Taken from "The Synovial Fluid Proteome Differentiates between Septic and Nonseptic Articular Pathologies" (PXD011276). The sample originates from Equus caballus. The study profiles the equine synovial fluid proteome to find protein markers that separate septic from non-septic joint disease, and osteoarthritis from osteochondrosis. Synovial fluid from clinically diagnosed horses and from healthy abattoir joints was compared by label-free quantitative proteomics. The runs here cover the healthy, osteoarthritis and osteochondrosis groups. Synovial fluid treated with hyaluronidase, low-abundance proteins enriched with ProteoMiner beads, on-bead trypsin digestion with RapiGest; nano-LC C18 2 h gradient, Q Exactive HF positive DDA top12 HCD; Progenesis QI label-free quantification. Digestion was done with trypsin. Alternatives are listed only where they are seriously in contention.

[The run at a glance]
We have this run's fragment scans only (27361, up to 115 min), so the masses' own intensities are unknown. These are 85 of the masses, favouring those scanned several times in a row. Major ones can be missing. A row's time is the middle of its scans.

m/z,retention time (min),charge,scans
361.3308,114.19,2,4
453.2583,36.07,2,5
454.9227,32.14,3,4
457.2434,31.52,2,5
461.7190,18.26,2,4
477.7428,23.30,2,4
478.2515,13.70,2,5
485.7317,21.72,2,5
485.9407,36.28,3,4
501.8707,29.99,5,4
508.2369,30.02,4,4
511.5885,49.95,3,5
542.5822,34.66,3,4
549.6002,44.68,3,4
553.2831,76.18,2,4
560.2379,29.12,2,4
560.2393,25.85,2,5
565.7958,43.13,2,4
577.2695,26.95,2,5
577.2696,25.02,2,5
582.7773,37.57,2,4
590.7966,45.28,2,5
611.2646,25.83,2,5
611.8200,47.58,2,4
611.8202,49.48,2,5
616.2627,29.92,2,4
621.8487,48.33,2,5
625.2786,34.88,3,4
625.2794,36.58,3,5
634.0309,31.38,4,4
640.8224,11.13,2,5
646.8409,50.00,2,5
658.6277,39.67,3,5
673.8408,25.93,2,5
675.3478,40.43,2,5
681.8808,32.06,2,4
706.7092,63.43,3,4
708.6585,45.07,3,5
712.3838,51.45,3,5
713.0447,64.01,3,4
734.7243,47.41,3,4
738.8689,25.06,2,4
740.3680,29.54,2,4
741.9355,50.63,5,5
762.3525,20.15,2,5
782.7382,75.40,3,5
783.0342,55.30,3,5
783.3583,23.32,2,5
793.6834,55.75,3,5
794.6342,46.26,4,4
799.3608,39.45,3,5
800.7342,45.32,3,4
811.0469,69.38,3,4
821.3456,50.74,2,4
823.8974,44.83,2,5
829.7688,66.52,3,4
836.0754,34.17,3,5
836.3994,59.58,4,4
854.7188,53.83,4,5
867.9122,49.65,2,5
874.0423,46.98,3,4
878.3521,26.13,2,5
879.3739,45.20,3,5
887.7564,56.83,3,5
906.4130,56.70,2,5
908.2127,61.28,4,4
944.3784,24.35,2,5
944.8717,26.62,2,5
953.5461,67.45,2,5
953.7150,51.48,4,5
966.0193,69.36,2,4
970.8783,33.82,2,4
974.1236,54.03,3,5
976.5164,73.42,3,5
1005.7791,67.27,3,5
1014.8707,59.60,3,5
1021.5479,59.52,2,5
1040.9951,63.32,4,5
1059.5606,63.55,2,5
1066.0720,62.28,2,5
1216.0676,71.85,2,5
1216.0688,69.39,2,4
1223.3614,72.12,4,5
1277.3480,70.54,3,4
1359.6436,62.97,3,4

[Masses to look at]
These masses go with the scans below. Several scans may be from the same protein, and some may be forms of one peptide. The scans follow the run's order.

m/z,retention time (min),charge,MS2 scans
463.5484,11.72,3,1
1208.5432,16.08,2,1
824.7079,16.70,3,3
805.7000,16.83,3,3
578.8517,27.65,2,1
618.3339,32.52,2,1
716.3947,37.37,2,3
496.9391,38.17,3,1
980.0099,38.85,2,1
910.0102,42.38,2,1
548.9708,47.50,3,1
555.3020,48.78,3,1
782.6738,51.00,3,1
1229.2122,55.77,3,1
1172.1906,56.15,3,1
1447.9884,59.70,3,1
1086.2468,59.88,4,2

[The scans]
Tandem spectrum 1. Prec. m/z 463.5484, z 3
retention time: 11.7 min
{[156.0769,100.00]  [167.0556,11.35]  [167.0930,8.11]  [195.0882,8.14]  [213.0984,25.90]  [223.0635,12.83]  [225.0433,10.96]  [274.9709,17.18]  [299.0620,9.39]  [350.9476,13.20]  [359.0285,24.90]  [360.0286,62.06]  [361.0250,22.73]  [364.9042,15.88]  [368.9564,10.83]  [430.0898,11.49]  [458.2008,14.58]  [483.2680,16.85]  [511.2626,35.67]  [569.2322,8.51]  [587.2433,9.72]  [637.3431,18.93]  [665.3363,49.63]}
Candidates:
* RPGAEPGHEGSTGH	fairly confident
Source protein: Fibronectin (FN1, Q28377)
What each peak is:
{[156.0769,100.00](y1)  [167.0556,11.35](?)  [167.0930,8.11](?)  [195.0882,8.14](y2-H2O)  [213.0984,25.90](y2)  [223.0635,12.83](?)  [225.0433,10.96](?)  [274.9709,17.18](?)  [299.0620,9.39](?)  [350.9476,13.20](?)  [359.0285,24.90](?)  [360.0286,62.06](?)  [361.0250,22.73](?)  [364.9042,15.88](?)  [368.9564,10.83](?)  [430.0898,11.49](?)  [458.2008,14.58](y5)  [483.2680,16.85](a5)  [511.2626,35.67](b5)  [569.2322,8.51](y6-H2O)  [587.2433,9.72](y6)  [637.3431,18.93](a7)  [665.3363,49.63](b7)}

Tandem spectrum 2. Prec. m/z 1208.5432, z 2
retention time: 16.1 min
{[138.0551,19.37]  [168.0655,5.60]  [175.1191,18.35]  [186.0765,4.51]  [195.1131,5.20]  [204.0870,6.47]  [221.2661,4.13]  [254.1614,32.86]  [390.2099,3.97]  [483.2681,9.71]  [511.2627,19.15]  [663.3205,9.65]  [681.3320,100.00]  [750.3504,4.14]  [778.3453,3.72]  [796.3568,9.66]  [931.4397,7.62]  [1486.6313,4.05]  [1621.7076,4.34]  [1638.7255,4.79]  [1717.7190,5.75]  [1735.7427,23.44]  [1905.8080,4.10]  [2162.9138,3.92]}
Candidates:
* RPGAEPGHEGSTGHSYN[Deamidated]QYSQR	fairly confident
Source protein: Fibronectin (FN1, Q28377)
What each peak is:
{[138.0551,19.37](?)  [168.0655,5.60](?)  [175.1191,18.35](y1)  [186.0765,4.51](?)  [195.1131,5.20](?)  [204.0870,6.47](?)  [221.2661,4.13](?)  [254.1614,32.86](b2)  [390.2099,3.97](y3)  [483.2681,9.71](a5)  [511.2627,19.15](b5)  [663.3205,9.65](y5-H2O)  [681.3320,100.00](y5)  [750.3504,4.14](?)  [778.3453,3.72](y6-H2O)  [796.3568,9.66](y6)  [931.4397,7.62](b9)  [1486.6313,4.05](?)  [1621.7076,4.34](?)  [1638.7255,4.79](?)  [1717.7190,5.75](b17-H2O)  [1735.7427,23.44](b17)  [1905.8080,4.10](y17)  [2162.9138,3.92](y20)}

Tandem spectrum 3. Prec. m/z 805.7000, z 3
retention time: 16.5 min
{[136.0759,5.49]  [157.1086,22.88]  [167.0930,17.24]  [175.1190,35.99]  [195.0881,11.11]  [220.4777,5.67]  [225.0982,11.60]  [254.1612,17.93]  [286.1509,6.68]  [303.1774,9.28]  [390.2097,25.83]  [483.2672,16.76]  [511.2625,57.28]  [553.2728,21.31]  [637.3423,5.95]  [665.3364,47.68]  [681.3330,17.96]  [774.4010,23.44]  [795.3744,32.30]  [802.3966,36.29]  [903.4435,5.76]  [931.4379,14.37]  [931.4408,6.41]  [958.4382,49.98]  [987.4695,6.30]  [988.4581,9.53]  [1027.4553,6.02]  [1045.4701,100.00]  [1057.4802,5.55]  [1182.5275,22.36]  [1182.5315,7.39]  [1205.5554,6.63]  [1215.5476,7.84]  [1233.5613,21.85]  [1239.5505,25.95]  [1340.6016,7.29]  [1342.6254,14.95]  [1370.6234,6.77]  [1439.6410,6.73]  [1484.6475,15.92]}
Against scan 2, this peptide measures about 0.99 Da lighter. Recurring here: that scan's b2, b5, b9, y1, y3 and y5. Moved by the same mass: scan 2's y6 to 795.3744.
Candidates:
* RPGAEPGHEGSTGHSYNQYSQR	confident
Source protein: Fibronectin (FN1, Q28377)
What each peak is:
{[136.0759,5.49](imm Y)  [157.1086,22.88](y1-H2O)  [167.0930,17.24](internal-GH-CO)  [175.1190,35.99](y1)  [195.0881,11.11](internal-GH)  [220.4777,5.67](?)  [225.0982,11.60](internal-HS)  [254.1612,17.93](b2)  [286.1509,6.68](y2-NH3)  [303.1774,9.28](y2)  [390.2097,25.83](y3)  [483.2672,16.76](a5)  [511.2625,57.28](b5)  [553.2728,21.31](y4)  [637.3423,5.95](a7)  [665.3364,47.68](b7)  [681.3330,17.96](y5)  [774.4010,23.44](a8)  [795.3744,32.30](y6)  [802.3966,36.29](b8)  [903.4435,5.76](a9)  [931.4379,14.37](b9)  [931.4408,6.41](?)  [958.4382,49.98](y7)  [987.4695,6.30](?)  [988.4581,9.53](b10)  [1027.4553,6.02](y8-H2O)  [1045.4701,100.00](y8)  [1057.4802,5.55](b11-H2O)  [1182.5275,22.36](y9)  [1182.5315,7.39](?)  [1205.5554,6.63](?)  [1215.5476,7.84](b13-H2O)  [1233.5613,21.85](b13)  [1239.5505,25.95](y10)  [1340.6016,7.29](y11)  [1342.6254,14.95](a14)  [1370.6234,6.77](b14)  [1439.6410,6.73](b15-H2O)  [1484.6475,15.92](y13)}

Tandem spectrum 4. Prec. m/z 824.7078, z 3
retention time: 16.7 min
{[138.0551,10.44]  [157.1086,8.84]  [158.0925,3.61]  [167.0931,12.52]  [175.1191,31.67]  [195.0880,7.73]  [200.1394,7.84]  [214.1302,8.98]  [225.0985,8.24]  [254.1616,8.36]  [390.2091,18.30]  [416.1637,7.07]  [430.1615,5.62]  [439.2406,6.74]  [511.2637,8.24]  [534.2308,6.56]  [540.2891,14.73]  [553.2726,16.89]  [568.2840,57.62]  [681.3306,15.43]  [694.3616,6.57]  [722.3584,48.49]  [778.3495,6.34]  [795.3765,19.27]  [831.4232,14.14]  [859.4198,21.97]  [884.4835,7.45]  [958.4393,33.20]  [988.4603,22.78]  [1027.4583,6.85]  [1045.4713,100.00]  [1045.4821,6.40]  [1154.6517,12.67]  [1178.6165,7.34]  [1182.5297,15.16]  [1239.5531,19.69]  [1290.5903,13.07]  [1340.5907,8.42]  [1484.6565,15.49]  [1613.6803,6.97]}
Relative to scan 3, the neutral mass is about 57.02 Da heavier. The peaks in common include that scan's y5, y6, y7, y8, y9, y10, y11 and y13. Moved by the same mass: scan 3's b5 to 568.2840, b7 to 722.3584, b8 to 859.4198, b9 to 988.4603, b10 to 1045.4821.
Candidates:
* [Carbamidomethyl]-RPGAEPGHEGSTGHSYNQYSQR	leaning
Source protein: Fibronectin (FN1, Q28377), if the peptide is right
What each peak is:
{[138.0551,10.44](?)  [157.1086,8.84](y1-H2O)  [158.0925,3.61](y1-NH3)  [167.0931,12.52](internal-GH-CO)  [175.1191,31.67](y1)  [195.0880,7.73](internal-GH)  [200.1394,7.84](?)  [214.1302,8.98](b1)  [225.0985,8.24](internal-HS)  [254.1616,8.36](?)  [390.2091,18.30](y3)  [416.1637,7.07](?)  [430.1615,5.62](?)  [439.2406,6.74](b4)  [511.2637,8.24](?)  [534.2308,6.56](?)  [540.2891,14.73](a5)  [553.2726,16.89](y4)  [568.2840,57.62](b5)  [681.3306,15.43](y5)  [694.3616,6.57](a7)  [722.3584,48.49](b7)  [778.3495,6.34](y6-NH3)  [795.3765,19.27](y6)  [831.4232,14.14](a8)  [859.4198,21.97](b8)  [884.4835,7.45](?)  [958.4393,33.20](y7)  [988.4603,22.78](b9)  [1027.4583,6.85](?)  [1045.4713,100.00](y8)  [1045.4821,6.40](b10)  [1154.6517,12.67](?)  [1178.6165,7.34](?)  [1182.5297,15.16](y9)  [1239.5531,19.69](y10)  [1290.5903,13.07](b13)  [1340.5907,8.42](y11)  [1484.6565,15.49](y13)  [1613.6803,6.97](y14)}

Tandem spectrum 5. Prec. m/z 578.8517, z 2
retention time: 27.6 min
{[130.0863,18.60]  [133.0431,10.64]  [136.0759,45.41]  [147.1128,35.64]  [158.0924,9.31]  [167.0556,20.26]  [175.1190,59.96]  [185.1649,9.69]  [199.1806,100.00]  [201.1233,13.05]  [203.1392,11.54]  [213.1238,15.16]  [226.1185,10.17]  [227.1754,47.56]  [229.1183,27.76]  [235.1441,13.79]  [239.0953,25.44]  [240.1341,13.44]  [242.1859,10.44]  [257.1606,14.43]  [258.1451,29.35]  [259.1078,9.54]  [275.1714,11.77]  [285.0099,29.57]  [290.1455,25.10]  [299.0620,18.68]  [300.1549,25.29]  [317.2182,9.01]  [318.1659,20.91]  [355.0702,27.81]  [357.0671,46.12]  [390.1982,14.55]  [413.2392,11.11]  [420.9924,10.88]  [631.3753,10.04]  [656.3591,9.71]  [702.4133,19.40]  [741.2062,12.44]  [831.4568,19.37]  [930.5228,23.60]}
Candidates:
* IIVEALKDQK	confident
Source protein: Fibronectin (FN1, Q28377)
What each peak is:
{[130.0863,18.60](y1-NH3)  [133.0431,10.64](?)  [136.0759,45.41](?)  [147.1128,35.64](y1)  [158.0924,9.31](?)  [167.0556,20.26](?)  [175.1190,59.96](?)  [185.1649,9.69](?)  [199.1806,100.00](a2)  [201.1233,13.05](?)  [203.1392,11.54](?)  [213.1238,15.16](?)  [226.1185,10.17](?)  [227.1754,47.56](b2)  [229.1183,27.76](?)  [235.1441,13.79](?)  [239.0953,25.44](?)  [240.1341,13.44](?)  [242.1859,10.44](?)  [257.1606,14.43](y2-H2O)  [258.1451,29.35](y2-NH3)  [259.1078,9.54](?)  [275.1714,11.77](y2)  [285.0099,29.57](?)  [290.1455,25.10](?)  [299.0620,18.68](?)  [300.1549,25.29](internal-VEA)  [317.2182,9.01](?)  [318.1659,20.91](?)  [355.0702,27.81](?)  [357.0671,46.12](?)  [390.1982,14.55](y3)  [413.2392,11.11](internal-IVEA)  [420.9924,10.88](?)  [631.3753,10.04](y5)  [656.3591,9.71](?)  [702.4133,19.40](y6)  [741.2062,12.44](?)  [831.4568,19.37](y7)  [930.5228,23.60](y8)}

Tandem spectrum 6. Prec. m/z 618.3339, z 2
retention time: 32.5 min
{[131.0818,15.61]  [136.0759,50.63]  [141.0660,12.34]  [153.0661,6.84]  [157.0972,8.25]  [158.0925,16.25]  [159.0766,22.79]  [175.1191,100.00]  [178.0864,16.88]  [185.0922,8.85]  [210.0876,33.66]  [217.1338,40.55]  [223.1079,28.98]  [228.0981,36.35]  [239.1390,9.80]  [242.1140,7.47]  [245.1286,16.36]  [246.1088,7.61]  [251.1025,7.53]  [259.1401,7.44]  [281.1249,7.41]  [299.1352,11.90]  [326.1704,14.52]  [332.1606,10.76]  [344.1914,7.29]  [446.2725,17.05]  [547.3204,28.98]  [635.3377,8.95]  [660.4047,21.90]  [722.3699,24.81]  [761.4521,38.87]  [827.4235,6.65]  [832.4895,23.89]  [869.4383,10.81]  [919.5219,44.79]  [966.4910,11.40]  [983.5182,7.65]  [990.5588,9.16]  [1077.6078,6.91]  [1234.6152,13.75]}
Candidates:
* GTSASATLTGLTR	confident
Source protein: Fibronectin (FN1, Q28377)
What each peak is:
{[131.0818,15.61](a2)  [136.0759,50.63](?)  [141.0660,12.34](b2-H2O)  [153.0661,6.84](?)  [157.0972,8.25](?)  [158.0925,16.25](y1-NH3)  [159.0766,22.79](b2)  [175.1191,100.00](y1)  [178.0864,16.88](?)  [185.0922,8.85](?)  [210.0876,33.66](?)  [217.1338,40.55](?)  [223.1079,28.98](?)  [228.0981,36.35](b3-H2O)  [239.1390,9.80](?)  [242.1140,7.47](?)  [245.1286,16.36](?)  [246.1088,7.61](b3)  [251.1025,7.53](?)  [259.1401,7.44](y2-NH3)  [281.1249,7.41](?)  [299.1352,11.90](b4-H2O)  [326.1704,14.52](?)  [332.1606,10.76](?)  [344.1914,7.29](?)  [446.2725,17.05](y4)  [547.3204,28.98](y5)  [635.3377,8.95](?)  [660.4047,21.90](y6)  [722.3699,24.81](?)  [761.4521,38.87](y7)  [827.4235,6.65](?)  [832.4895,23.89](y8)  [869.4383,10.81](?)  [919.5219,44.79](y9)  [966.4910,11.40](?)  [983.5182,7.65](?)  [990.5588,9.16](y10)  [1077.6078,6.91](?)  [1234.6152,13.75](?)}

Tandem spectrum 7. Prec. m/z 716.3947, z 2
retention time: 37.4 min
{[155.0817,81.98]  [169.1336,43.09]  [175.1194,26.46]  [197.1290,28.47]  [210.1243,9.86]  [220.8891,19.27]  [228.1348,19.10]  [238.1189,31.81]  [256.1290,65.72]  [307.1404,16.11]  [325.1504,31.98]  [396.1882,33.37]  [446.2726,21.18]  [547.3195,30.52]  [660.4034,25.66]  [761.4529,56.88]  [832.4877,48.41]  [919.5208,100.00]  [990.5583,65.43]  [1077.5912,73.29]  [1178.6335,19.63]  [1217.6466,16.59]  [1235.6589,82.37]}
Against scan 6, this peptide measures about 196.12 Da heavier. The peaks in common include scan 6's y1, y4, y5, y6, y7, y8, y9 and y10.
Candidates:
* VPGTSASATLTGLTR	confident
Source protein: Fibronectin (FN1, Q28377)
What each peak is:
{[155.0817,81.98](internal-PG)  [169.1336,43.09](a2)  [175.1194,26.46](y1)  [197.1290,28.47](b2)  [210.1243,9.86](?)  [220.8891,19.27](?)  [228.1348,19.10](?)  [238.1189,31.81](internal-PGT-H2O)  [256.1290,65.72](internal-PGT)  [307.1404,16.11](?)  [325.1504,31.98](?)  [396.1882,33.37](?)  [446.2726,21.18](y4)  [547.3195,30.52](y5)  [660.4034,25.66](y6)  [761.4529,56.88](y7)  [832.4877,48.41](y8)  [919.5208,100.00](y9)  [990.5583,65.43](y10)  [1077.5912,73.29](y11)  [1178.6335,19.63](y12)  [1217.6466,16.59](y13-H2O)  [1235.6589,82.37](y13)}

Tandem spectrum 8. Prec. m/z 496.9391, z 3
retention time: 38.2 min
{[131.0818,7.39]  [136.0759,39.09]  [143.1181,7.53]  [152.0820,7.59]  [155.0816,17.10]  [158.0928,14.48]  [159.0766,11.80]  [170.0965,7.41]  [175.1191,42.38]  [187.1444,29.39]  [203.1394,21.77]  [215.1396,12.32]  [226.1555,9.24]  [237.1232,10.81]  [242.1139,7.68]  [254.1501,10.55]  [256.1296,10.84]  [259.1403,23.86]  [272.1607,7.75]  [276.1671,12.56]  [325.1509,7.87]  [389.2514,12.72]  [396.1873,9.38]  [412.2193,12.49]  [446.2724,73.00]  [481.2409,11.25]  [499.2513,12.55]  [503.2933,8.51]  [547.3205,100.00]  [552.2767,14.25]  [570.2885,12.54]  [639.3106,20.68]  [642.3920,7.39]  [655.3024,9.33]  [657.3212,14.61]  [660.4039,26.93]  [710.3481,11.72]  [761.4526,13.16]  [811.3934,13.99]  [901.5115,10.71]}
Against scan 7, this peptide measures about 57.02 Da heavier. Recurring here: that scan's y1, y4, y5, y6 and y7. Moved by the same mass: that scan's b2 to 254.1501.
Candidates:
* [Carbamidomethyl]-VPGTSASATLTGLTR	leaning
Source protein: Fibronectin (FN1, Q28377), if the peptide is right
What each peak is:
{[131.0818,7.39](internal-GT-CO)  [136.0759,39.09](?)  [143.1181,7.53](?)  [152.0820,7.59](?)  [155.0816,17.10](internal-PG)  [158.0928,14.48](y1-NH3)  [159.0766,11.80](internal-GT)  [170.0965,7.41](?)  [175.1191,42.38](y1)  [187.1444,29.39](internal-TL-CO)  [203.1394,21.77](?)  [215.1396,12.32](internal-TL)  [226.1555,9.24](a2)  [237.1232,10.81](?)  [242.1139,7.68](?)  [254.1501,10.55](b2)  [256.1296,10.84](internal-PGT)  [259.1403,23.86](y2-NH3)  [272.1607,7.75](internal-LTG)  [276.1671,12.56](y2)  [325.1509,7.87](?)  [389.2514,12.72](y3)  [396.1873,9.38](?)  [412.2193,12.49](b4)  [446.2724,73.00](y4)  [481.2409,11.25](b5-H2O)  [499.2513,12.55](b5)  [503.2933,8.51](?)  [547.3205,100.00](y5)  [552.2767,14.25](b6-H2O)  [570.2885,12.54](b6)  [639.3106,20.68](b7-H2O)  [642.3920,7.39](y6-H2O)  [655.3024,9.33](?)  [657.3212,14.61](b7)  [660.4039,26.93](y6)  [710.3481,11.72](b8-H2O)  [761.4526,13.16](y7)  [811.3934,13.99](b9-H2O)  [901.5115,10.71](y9-H2O)}

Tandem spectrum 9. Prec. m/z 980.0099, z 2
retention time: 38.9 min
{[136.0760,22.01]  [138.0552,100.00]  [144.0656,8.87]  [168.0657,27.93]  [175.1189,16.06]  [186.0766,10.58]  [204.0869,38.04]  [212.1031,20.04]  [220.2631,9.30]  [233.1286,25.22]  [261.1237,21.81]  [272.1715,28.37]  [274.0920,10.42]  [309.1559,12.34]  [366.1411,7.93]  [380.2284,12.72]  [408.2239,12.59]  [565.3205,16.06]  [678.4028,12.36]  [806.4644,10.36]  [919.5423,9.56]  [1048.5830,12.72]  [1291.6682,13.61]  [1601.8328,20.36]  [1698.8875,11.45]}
Candidates:
* PYPPNVNEEIQIGHVPR	confident
Source protein: Fibronectin (FN1, Q28377)
What each peak is:
{[136.0760,22.01](imm Y)  [138.0552,100.00](?)  [144.0656,8.87](?)  [168.0657,27.93](?)  [175.1189,16.06](y1)  [186.0766,10.58](?)  [204.0869,38.04](?)  [212.1031,20.04](internal-PN)  [220.2631,9.30](?)  [233.1286,25.22](a2)  [261.1237,21.81](b2)  [272.1715,28.37](y2)  [274.0920,10.42](?)  [309.1559,12.34](internal-PPN)  [366.1411,7.93](?)  [380.2284,12.72](?)  [408.2239,12.59](internal-PPNV)  [565.3205,16.06](y5)  [678.4028,12.36](y6)  [806.4644,10.36](y7)  [919.5423,9.56](y8)  [1048.5830,12.72](y9)  [1291.6682,13.61](y11)  [1601.8328,20.36](y14)  [1698.8875,11.45](y15)}

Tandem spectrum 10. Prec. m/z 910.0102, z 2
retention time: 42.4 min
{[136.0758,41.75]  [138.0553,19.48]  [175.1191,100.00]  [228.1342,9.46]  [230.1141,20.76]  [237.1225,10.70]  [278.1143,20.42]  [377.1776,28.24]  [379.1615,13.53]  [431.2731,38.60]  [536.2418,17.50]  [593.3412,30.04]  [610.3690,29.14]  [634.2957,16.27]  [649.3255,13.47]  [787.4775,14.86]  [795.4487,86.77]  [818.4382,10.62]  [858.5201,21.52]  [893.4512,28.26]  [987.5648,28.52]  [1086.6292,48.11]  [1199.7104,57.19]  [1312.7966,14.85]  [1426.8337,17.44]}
Candidates:
* GATYNIIVEALKDQKR	confident
Source protein: Fibronectin (FN1, Q28377)
What each peak is:
{[136.0758,41.75](imm Y)  [138.0553,19.48](?)  [175.1191,100.00](y1)  [228.1342,9.46](internal-NI)  [230.1141,20.76](b3)  [237.1225,10.70](?)  [278.1143,20.42](internal-YN)  [377.1776,28.24](?)  [379.1615,13.53](internal-TYN)  [431.2731,38.60](y3)  [536.2418,17.50](?)  [593.3412,30.04](?)  [610.3690,29.14](?)  [634.2957,16.27](?)  [649.3255,13.47](?)  [787.4775,14.86](y6)  [795.4487,86.77](y13^2)  [818.4382,10.62](?)  [858.5201,21.52](y7)  [893.4512,28.26](?)  [987.5648,28.52](y8)  [1086.6292,48.11](y9)  [1199.7104,57.19](y10)  [1312.7966,14.85](y11)  [1426.8337,17.44](y12)}

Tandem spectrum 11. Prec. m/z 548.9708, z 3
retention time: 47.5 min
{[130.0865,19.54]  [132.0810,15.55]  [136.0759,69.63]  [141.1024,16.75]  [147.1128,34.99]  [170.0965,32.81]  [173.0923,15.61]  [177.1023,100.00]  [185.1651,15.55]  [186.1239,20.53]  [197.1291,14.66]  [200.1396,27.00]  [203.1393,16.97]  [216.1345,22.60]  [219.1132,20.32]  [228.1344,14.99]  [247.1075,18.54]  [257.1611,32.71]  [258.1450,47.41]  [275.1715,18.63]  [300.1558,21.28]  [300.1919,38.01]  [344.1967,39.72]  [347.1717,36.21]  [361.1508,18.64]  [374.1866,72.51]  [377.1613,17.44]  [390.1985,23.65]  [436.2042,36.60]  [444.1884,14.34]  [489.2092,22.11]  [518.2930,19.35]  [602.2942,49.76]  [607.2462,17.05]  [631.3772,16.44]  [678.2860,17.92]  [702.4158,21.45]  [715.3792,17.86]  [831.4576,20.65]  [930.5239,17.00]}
Against scan 5, the neutral mass is about 488.20 Da heavier. Recurring here: that scan's y1, y2, y3, y5, y6, y7 and y8. Shifted by that mass: that scan's b2 to 715.3792 (b7 here).
Candidates:
* GAT[Dehydrated]YNIIVEALKDQK	leaning
Source protein: Fibronectin (FN1, Q28377), if the peptide is right
What each peak is:
{[130.0865,19.54](y1-NH3)  [132.0810,15.55](?)  [136.0759,69.63](imm Y)  [141.1024,16.75](?)  [147.1128,34.99](y1)  [170.0965,32.81](?)  [173.0923,15.61](?)  [177.1023,100.00](?)  [185.1651,15.55](?)  [186.1239,20.53](?)  [197.1291,14.66](?)  [200.1396,27.00](?)  [203.1393,16.97](?)  [216.1345,22.60](?)  [219.1132,20.32](?)  [228.1344,14.99](?)  [247.1075,18.54](?)  [257.1611,32.71](y2-H2O)  [258.1450,47.41](y2-NH3)  [275.1715,18.63](y2)  [300.1558,21.28](internal-VEA)  [300.1919,38.01](?)  [344.1967,39.72](?)  [347.1717,36.21](?)  [361.1508,18.64](internal-T[Dehydrated]YN)  [374.1866,72.51](?)  [377.1613,17.44](?)  [390.1985,23.65](y3)  [436.2042,36.60](?)  [444.1884,14.34](?)  [489.2092,22.11](b5)  [518.2930,19.35](y4)  [602.2942,49.76](b6)  [607.2462,17.05](?)  [631.3772,16.44](y5)  [678.2860,17.92](?)  [702.4158,21.45](y6)  [715.3792,17.86](b7)  [831.4576,20.65](y7)  [930.5239,17.00](y8)}

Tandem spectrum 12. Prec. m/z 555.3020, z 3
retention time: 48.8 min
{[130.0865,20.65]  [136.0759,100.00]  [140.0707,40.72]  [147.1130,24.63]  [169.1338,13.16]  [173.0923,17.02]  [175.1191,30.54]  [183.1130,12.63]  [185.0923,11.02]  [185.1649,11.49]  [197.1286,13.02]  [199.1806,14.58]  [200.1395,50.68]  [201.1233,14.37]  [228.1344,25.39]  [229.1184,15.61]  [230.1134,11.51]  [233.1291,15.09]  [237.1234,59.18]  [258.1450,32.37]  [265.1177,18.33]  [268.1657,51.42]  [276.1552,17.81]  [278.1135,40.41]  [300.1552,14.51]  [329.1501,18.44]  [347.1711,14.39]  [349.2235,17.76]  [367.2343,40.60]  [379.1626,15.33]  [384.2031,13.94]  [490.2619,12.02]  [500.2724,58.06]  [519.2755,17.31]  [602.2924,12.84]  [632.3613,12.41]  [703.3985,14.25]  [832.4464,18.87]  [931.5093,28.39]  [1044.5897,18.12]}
Compared with scan 10, the neutral mass is about 155.12 Da lighter. The peaks in common include scan 10's b3. Shifted by that mass: that scan's y3 to 276.1552 (y2 here), y6 to 632.3613 (y5 here), y7 to 703.3985 (y6 here), y9 to 931.5093 (y8 here), y10 to 1044.5897 (y9 here).
Candidates:
* GATYNIIVEALKDQ[Deamidated]K	confident
Source protein: Fibronectin (FN1, Q28377)
What each peak is:
{[130.0865,20.65](y1-NH3)  [136.0759,100.00](imm Y)  [140.0707,40.72](?)  [147.1130,24.63](y1)  [169.1338,13.16](?)  [173.0923,17.02](?)  [175.1191,30.54](?)  [183.1130,12.63](?)  [185.0923,11.02](?)  [185.1649,11.49](?)  [197.1286,13.02](?)  [199.1806,14.58](?)  [200.1395,50.68](?)  [201.1233,14.37](?)  [228.1344,25.39](?)  [229.1184,15.61](?)  [230.1134,11.51](b3)  [233.1291,15.09](?)  [237.1234,59.18](?)  [258.1450,32.37](y2-H2O)  [265.1177,18.33](?)  [268.1657,51.42](?)  [276.1552,17.81](y2)  [278.1135,40.41](?)  [300.1552,14.51](internal-VEA)  [329.1501,18.44](?)  [347.1711,14.39](?)  [349.2235,17.76](?)  [367.2343,40.60](?)  [379.1626,15.33](internal-TYN)  [384.2031,13.94](?)  [490.2619,12.02](?)  [500.2724,58.06](?)  [519.2755,17.31](y4)  [602.2924,12.84](b6-H2O)  [632.3613,12.41](y5)  [703.3985,14.25](y6)  [832.4464,18.87](parent^2)  [931.5093,28.39](y8)  [1044.5897,18.12](y9)}

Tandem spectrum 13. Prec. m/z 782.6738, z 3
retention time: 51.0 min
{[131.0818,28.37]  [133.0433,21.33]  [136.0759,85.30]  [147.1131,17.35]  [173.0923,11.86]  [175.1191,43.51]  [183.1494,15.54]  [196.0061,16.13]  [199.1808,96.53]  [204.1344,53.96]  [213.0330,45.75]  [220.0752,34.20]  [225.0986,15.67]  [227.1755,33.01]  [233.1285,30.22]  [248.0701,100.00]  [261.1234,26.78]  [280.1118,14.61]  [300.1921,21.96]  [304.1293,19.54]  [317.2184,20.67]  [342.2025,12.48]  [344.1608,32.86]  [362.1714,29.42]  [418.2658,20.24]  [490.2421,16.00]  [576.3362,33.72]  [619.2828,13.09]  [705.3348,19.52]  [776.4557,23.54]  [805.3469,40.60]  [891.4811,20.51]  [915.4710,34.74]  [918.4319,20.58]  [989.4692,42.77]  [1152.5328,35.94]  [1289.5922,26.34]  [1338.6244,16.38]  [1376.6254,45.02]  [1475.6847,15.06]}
Candidates:
* SC[Carbamidomethyl]FDPYTVSHYAIGEEWER	confident
Source protein: Fibronectin (FN1, Q28377)
What each peak is:
{[131.0818,28.37](?)  [133.0433,21.33](imm C(cam))  [136.0759,85.30](imm Y)  [147.1131,17.35](?)  [173.0923,11.86](?)  [175.1191,43.51](y1)  [183.1494,15.54](?)  [196.0061,16.13](?)  [199.1808,96.53](?)  [204.1344,53.96](?)  [213.0330,45.75](?)  [220.0752,34.20](a2)  [225.0986,15.67](internal-SH)  [227.1755,33.01](?)  [233.1285,30.22](internal-PY-CO)  [248.0701,100.00](b2)  [261.1234,26.78](internal-PY)  [280.1118,14.61](?)  [300.1921,21.96](?)  [304.1293,19.54](?)  [317.2184,20.67](?)  [342.2025,12.48](?)  [344.1608,32.86](internal-PYT-H2O)  [362.1714,29.42](internal-PYT)  [418.2658,20.24](?)  [490.2421,16.00](y3)  [576.3362,33.72](?)  [619.2828,13.09](y4)  [705.3348,19.52](?)  [776.4557,23.54](?)  [805.3469,40.60](y6)  [891.4811,20.51](?)  [915.4710,34.74](?)  [918.4319,20.58](y7)  [989.4692,42.77](y8)  [1152.5328,35.94](y9)  [1289.5922,26.34](y10)  [1338.6244,16.38](?)  [1376.6254,45.02](y11)  [1475.6847,15.06](y12)}

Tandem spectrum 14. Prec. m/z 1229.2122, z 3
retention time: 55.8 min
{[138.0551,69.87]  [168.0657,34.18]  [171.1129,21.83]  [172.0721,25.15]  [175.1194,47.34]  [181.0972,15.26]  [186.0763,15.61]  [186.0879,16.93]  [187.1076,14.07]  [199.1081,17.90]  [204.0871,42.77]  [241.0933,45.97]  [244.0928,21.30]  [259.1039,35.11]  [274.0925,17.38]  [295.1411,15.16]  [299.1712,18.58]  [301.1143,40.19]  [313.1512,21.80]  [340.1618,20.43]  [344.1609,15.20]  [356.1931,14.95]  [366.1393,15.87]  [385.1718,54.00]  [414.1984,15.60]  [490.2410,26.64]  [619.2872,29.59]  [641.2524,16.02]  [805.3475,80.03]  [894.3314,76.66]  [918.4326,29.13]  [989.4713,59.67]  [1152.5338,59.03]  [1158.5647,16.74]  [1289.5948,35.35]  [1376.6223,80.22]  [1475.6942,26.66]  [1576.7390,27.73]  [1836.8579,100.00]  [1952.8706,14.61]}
Relative to scan 13, the neutral mass is about 1339.62 Da heavier. Shared peaks include scan 13's y4, y6, y7, y8, y9, y10, y11 and y12.
Candidates:
* GNSVDQGLGQPTADSC[Carbamidomethyl]FDPYTVSHYAIGEEWER	fairly confident
Source protein: Fibronectin (FN1, Q28377)
What each peak is:
{[138.0551,69.87](?)  [168.0657,34.18](?)  [171.1129,21.83](internal-GL)  [172.0721,25.15](b2)  [175.1194,47.34](y1)  [181.0972,15.26](internal-PT-H2O)  [186.0763,15.61](?)  [186.0879,16.93](internal-QG)  [187.1076,14.07](internal-SV)  [199.1081,17.90](internal-PT)  [204.0871,42.77](?)  [241.0933,45.97](b3-H2O)  [244.0928,21.30](internal-DQ)  [259.1039,35.11](b3)  [274.0925,17.38](?)  [295.1411,15.16](?)  [299.1712,18.58](internal-QGL)  [301.1143,40.19](internal-DQG)  [313.1512,21.80](?)  [340.1618,20.43](b4-H2O)  [344.1609,15.20](?)  [356.1931,14.95](internal-QGLG)  [366.1393,15.87](?)  [385.1718,54.00](internal-PTAD)  [414.1984,15.60](internal-DQGL)  [490.2410,26.64](y3)  [619.2872,29.59](y4)  [641.2524,16.02](b7-NH3)  [805.3475,80.03](y6)  [894.3314,76.66](?)  [918.4326,29.13](y7)  [989.4713,59.67](y8)  [1152.5338,59.03](y9)  [1158.5647,16.74](?)  [1289.5948,35.35](y10)  [1376.6223,80.22](y11)  [1475.6942,26.66](y12)  [1576.7390,27.73](y13)  [1836.8579,100.00](y15)  [1952.8706,14.61](?)}

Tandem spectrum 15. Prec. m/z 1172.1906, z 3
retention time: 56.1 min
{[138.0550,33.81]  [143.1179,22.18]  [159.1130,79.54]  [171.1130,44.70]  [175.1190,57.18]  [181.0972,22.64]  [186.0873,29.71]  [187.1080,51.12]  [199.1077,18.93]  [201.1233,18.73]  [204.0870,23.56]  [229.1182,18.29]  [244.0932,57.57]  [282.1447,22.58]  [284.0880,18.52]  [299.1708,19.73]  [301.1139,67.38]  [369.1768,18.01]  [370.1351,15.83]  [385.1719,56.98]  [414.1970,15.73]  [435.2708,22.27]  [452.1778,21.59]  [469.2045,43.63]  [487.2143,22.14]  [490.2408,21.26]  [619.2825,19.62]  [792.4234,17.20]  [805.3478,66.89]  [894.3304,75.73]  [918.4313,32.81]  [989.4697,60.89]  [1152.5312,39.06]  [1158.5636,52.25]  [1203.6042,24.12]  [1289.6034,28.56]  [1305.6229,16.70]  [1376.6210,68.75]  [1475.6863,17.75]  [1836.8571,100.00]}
Against scan 14, this peptide measures about 171.06 Da lighter. Recurring here: scan 14's y4, y6, y7, y8, y9, y11, y12 and y15.
Candidates:
* SVDQGLGQPTADSC[Carbamidomethyl]FDPYTVSHYAIGEEWER	fairly confident
Source protein: Fibronectin (FN1, Q28377)
What each peak is:
{[138.0550,33.81](?)  [143.1179,22.18](internal-GL-CO)  [159.1130,79.54](a2)  [171.1130,44.70](internal-GL)  [175.1190,57.18](y1)  [181.0972,22.64](internal-PT-H2O)  [186.0873,29.71](internal-QG)  [187.1080,51.12](b2)  [199.1077,18.93](internal-PT)  [201.1233,18.73](internal-TV)  [204.0870,23.56](?)  [229.1182,18.29](?)  [244.0932,57.57](internal-DQ)  [282.1447,22.58](?)  [284.0880,18.52](?)  [299.1708,19.73](internal-QGL)  [301.1139,67.38](internal-DQG)  [369.1768,18.01](?)  [370.1351,15.83](?)  [385.1719,56.98](internal-PTAD)  [414.1970,15.73](internal-DQGL)  [435.2708,22.27](?)  [452.1778,21.59](?)  [469.2045,43.63](b5-H2O)  [487.2143,22.14](b5)  [490.2408,21.26](y3)  [619.2825,19.62](y4)  [792.4234,17.20](?)  [805.3478,66.89](y6)  [894.3304,75.73](?)  [918.4313,32.81](y7)  [989.4697,60.89](y8)  [1152.5312,39.06](y9)  [1158.5636,52.25](?)  [1203.6042,24.12](?)  [1289.6034,28.56](?)  [1305.6229,16.70](?)  [1376.6210,68.75](y11)  [1475.6863,17.75](y12)  [1836.8571,100.00](y15)}

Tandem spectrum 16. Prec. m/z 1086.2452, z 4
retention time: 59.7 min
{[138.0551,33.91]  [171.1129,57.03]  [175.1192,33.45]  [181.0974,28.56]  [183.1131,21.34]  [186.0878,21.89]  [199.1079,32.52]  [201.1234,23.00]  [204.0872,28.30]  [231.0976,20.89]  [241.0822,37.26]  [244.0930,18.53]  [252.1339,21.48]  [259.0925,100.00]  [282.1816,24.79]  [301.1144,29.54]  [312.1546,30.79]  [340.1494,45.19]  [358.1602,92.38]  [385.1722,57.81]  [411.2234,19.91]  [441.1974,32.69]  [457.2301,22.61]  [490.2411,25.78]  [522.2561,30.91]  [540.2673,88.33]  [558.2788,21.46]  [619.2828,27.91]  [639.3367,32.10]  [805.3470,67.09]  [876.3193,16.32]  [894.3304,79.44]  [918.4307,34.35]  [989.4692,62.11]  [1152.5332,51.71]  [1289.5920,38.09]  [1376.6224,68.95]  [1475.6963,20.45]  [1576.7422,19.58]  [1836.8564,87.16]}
Relative to scan 14, the neutral mass is about 656.34 Da heavier. The peaks in common include that scan's y7, y8, y9, y10, y11, y12, y13 and y15.
Candidates:
* EEVVTVGNSVDQGLGQPTADSC[Carbamidomethyl]FDPYTVSHYAIGEEWER	fairly confident
Source protein: Fibronectin (FN1, Q28377)
What each peak is:
{[138.0551,33.91](?)  [171.1129,57.03](internal-GL)  [175.1192,33.45](y1)  [181.0974,28.56](internal-PT-H2O)  [183.1131,21.34](internal-VT-H2O)  [186.0878,21.89](internal-QG)  [199.1079,32.52](internal-PT)  [201.1234,23.00](internal-VT)  [204.0872,28.30](?)  [231.0976,20.89](a2)  [241.0822,37.26](b2-H2O)  [244.0930,18.53](internal-DQ)  [252.1339,21.48](?)  [259.0925,100.00](b2)  [282.1816,24.79](?)  [301.1144,29.54](internal-DQG)  [312.1546,30.79](?)  [340.1494,45.19](b3-H2O)  [358.1602,92.38](b3)  [385.1722,57.81](internal-PTAD)  [411.2234,19.91](?)  [441.1974,32.69](?)  [457.2301,22.61](b4)  [490.2411,25.78](y3)  [522.2561,30.91](?)  [540.2673,88.33](b5-H2O)  [558.2788,21.46](b5)  [619.2828,27.91](y4)  [639.3367,32.10](b6-H2O)  [805.3470,67.09](y6)  [876.3193,16.32](?)  [894.3304,79.44](?)  [918.4307,34.35](y7)  [989.4692,62.11](y8)  [1152.5332,51.71](y9)  [1289.5920,38.09](y10)  [1376.6224,68.95](y11)  [1475.6963,20.45](y12)  [1576.7422,19.58](y13)  [1836.8564,87.16](y15)}

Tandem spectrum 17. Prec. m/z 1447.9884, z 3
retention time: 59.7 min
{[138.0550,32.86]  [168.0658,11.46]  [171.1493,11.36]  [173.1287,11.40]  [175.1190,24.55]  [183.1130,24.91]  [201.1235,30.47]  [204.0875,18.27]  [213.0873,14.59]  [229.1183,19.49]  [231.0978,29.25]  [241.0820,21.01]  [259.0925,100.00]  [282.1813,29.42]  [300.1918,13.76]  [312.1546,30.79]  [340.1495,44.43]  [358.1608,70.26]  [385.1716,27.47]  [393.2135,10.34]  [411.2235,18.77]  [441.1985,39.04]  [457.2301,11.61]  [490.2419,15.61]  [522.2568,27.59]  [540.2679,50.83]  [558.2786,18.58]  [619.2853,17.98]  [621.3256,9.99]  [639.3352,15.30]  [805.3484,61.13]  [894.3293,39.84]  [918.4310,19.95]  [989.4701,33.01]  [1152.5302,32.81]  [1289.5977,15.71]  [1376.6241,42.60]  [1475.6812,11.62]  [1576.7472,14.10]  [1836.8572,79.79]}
The same neutral mass as scan 16, in a different charge state and at about the same time. The peaks in common include scan 16's y7, y8, y9, y10, y11, y12, y13 and y15.
Candidates:
* EEVVTVGNSVDQGLGQPTADSC[Carbamidomethyl]FDPYTVSHYAIGEEWER	fairly confident
Source protein: Fibronectin (FN1, Q28377)
What each peak is:
{[138.0550,32.86](?)  [168.0658,11.46](?)  [171.1493,11.36](?)  [173.1287,11.40](internal-VT-CO)  [175.1190,24.55](y1)  [183.1130,24.91](internal-VT-H2O)  [201.1235,30.47](internal-VT)  [204.0875,18.27](?)  [213.0873,14.59](internal-DP)  [229.1183,19.49](internal-EV)  [231.0978,29.25](a2)  [241.0820,21.01](b2-H2O)  [259.0925,100.00](b2)  [282.1813,29.42](internal-VVT-H2O)  [300.1918,13.76](internal-VVT)  [312.1546,30.79](?)  [340.1495,44.43](b3-H2O)  [358.1608,70.26](b3)  [385.1716,27.47](internal-PTAD)  [393.2135,10.34](?)  [411.2235,18.77](?)  [441.1985,39.04](?)  [457.2301,11.61](b4)  [490.2419,15.61](y3)  [522.2568,27.59](?)  [540.2679,50.83](b5-H2O)  [558.2786,18.58](b5)  [619.2853,17.98](y4)  [621.3256,9.99](?)  [639.3352,15.30](b6-H2O)  [805.3484,61.13](y6)  [894.3293,39.84](?)  [918.4310,19.95](y7)  [989.4701,33.01](y8)  [1152.5302,32.81](y9)  [1289.5977,15.71](y10)  [1376.6241,42.60](y11)  [1475.6812,11.62](y12)  [1576.7472,14.10](y13)  [1836.8572,79.79](y15)}

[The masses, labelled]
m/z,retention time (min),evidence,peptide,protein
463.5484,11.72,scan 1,RPGAEPGHEGSTGH,FN1
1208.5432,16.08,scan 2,RPGAEPGHEGSTGHSYN[Deamidated]QYSQR,FN1
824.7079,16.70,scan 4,[Carbamidomethyl]-RPGAEPGHEGSTGHSYNQYSQR (uncertain),"FN1, if the peptide is right"
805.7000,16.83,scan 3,RPGAEPGHEGSTGHSYNQYSQR,FN1
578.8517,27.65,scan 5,IIVEALKDQK,FN1
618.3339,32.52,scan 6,GTSASATLTGLTR,FN1
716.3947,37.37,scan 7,VPGTSASATLTGLTR,FN1
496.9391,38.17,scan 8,[Carbamidomethyl]-VPGTSASATLTGLTR (uncertain),"FN1, if the peptide is right"
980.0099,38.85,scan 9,PYPPNVNEEIQIGHVPR,FN1
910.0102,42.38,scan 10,GATYNIIVEALKDQKR,FN1
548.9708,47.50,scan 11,GAT[Dehydrated]YNIIVEALKDQK (uncertain),"FN1, if the peptide is right"
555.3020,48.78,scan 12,GATYNIIVEALKDQ[Deamidated]K,FN1
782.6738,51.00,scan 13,SC[Carbamidomethyl]FDPYTVSHYAIGEEWER,FN1
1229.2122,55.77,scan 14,GNSVDQGLGQPTADSC[Carbamidomethyl]FDPYTVSHYAIGEEWER,FN1
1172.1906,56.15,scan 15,SVDQGLGQPTADSC[Carbamidomethyl]FDPYTVSHYAIGEEWER,FN1
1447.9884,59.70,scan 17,EEVVTVGNSVDQGLGQPTADSC[Carbamidomethyl]FDPYTVSHYAIGEEWER,FN1
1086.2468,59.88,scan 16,EEVVTVGNSVDQGLGQPTADSC[Carbamidomethyl]FDPYTVSHYAIGEEWER,FN1

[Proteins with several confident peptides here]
- Scans 1, 2, 3, 5, 6, 7, 9, 10, 12, 13, 14, 15, 16 and 17: 12 peptides of Fibronectin (FN1, Q28377). These scans cover residues 2166-2182, 2241-2271, 2276-2314 and 2426-2447 of its 2477 residues. Scans 4, 8 and 11 may belong here too.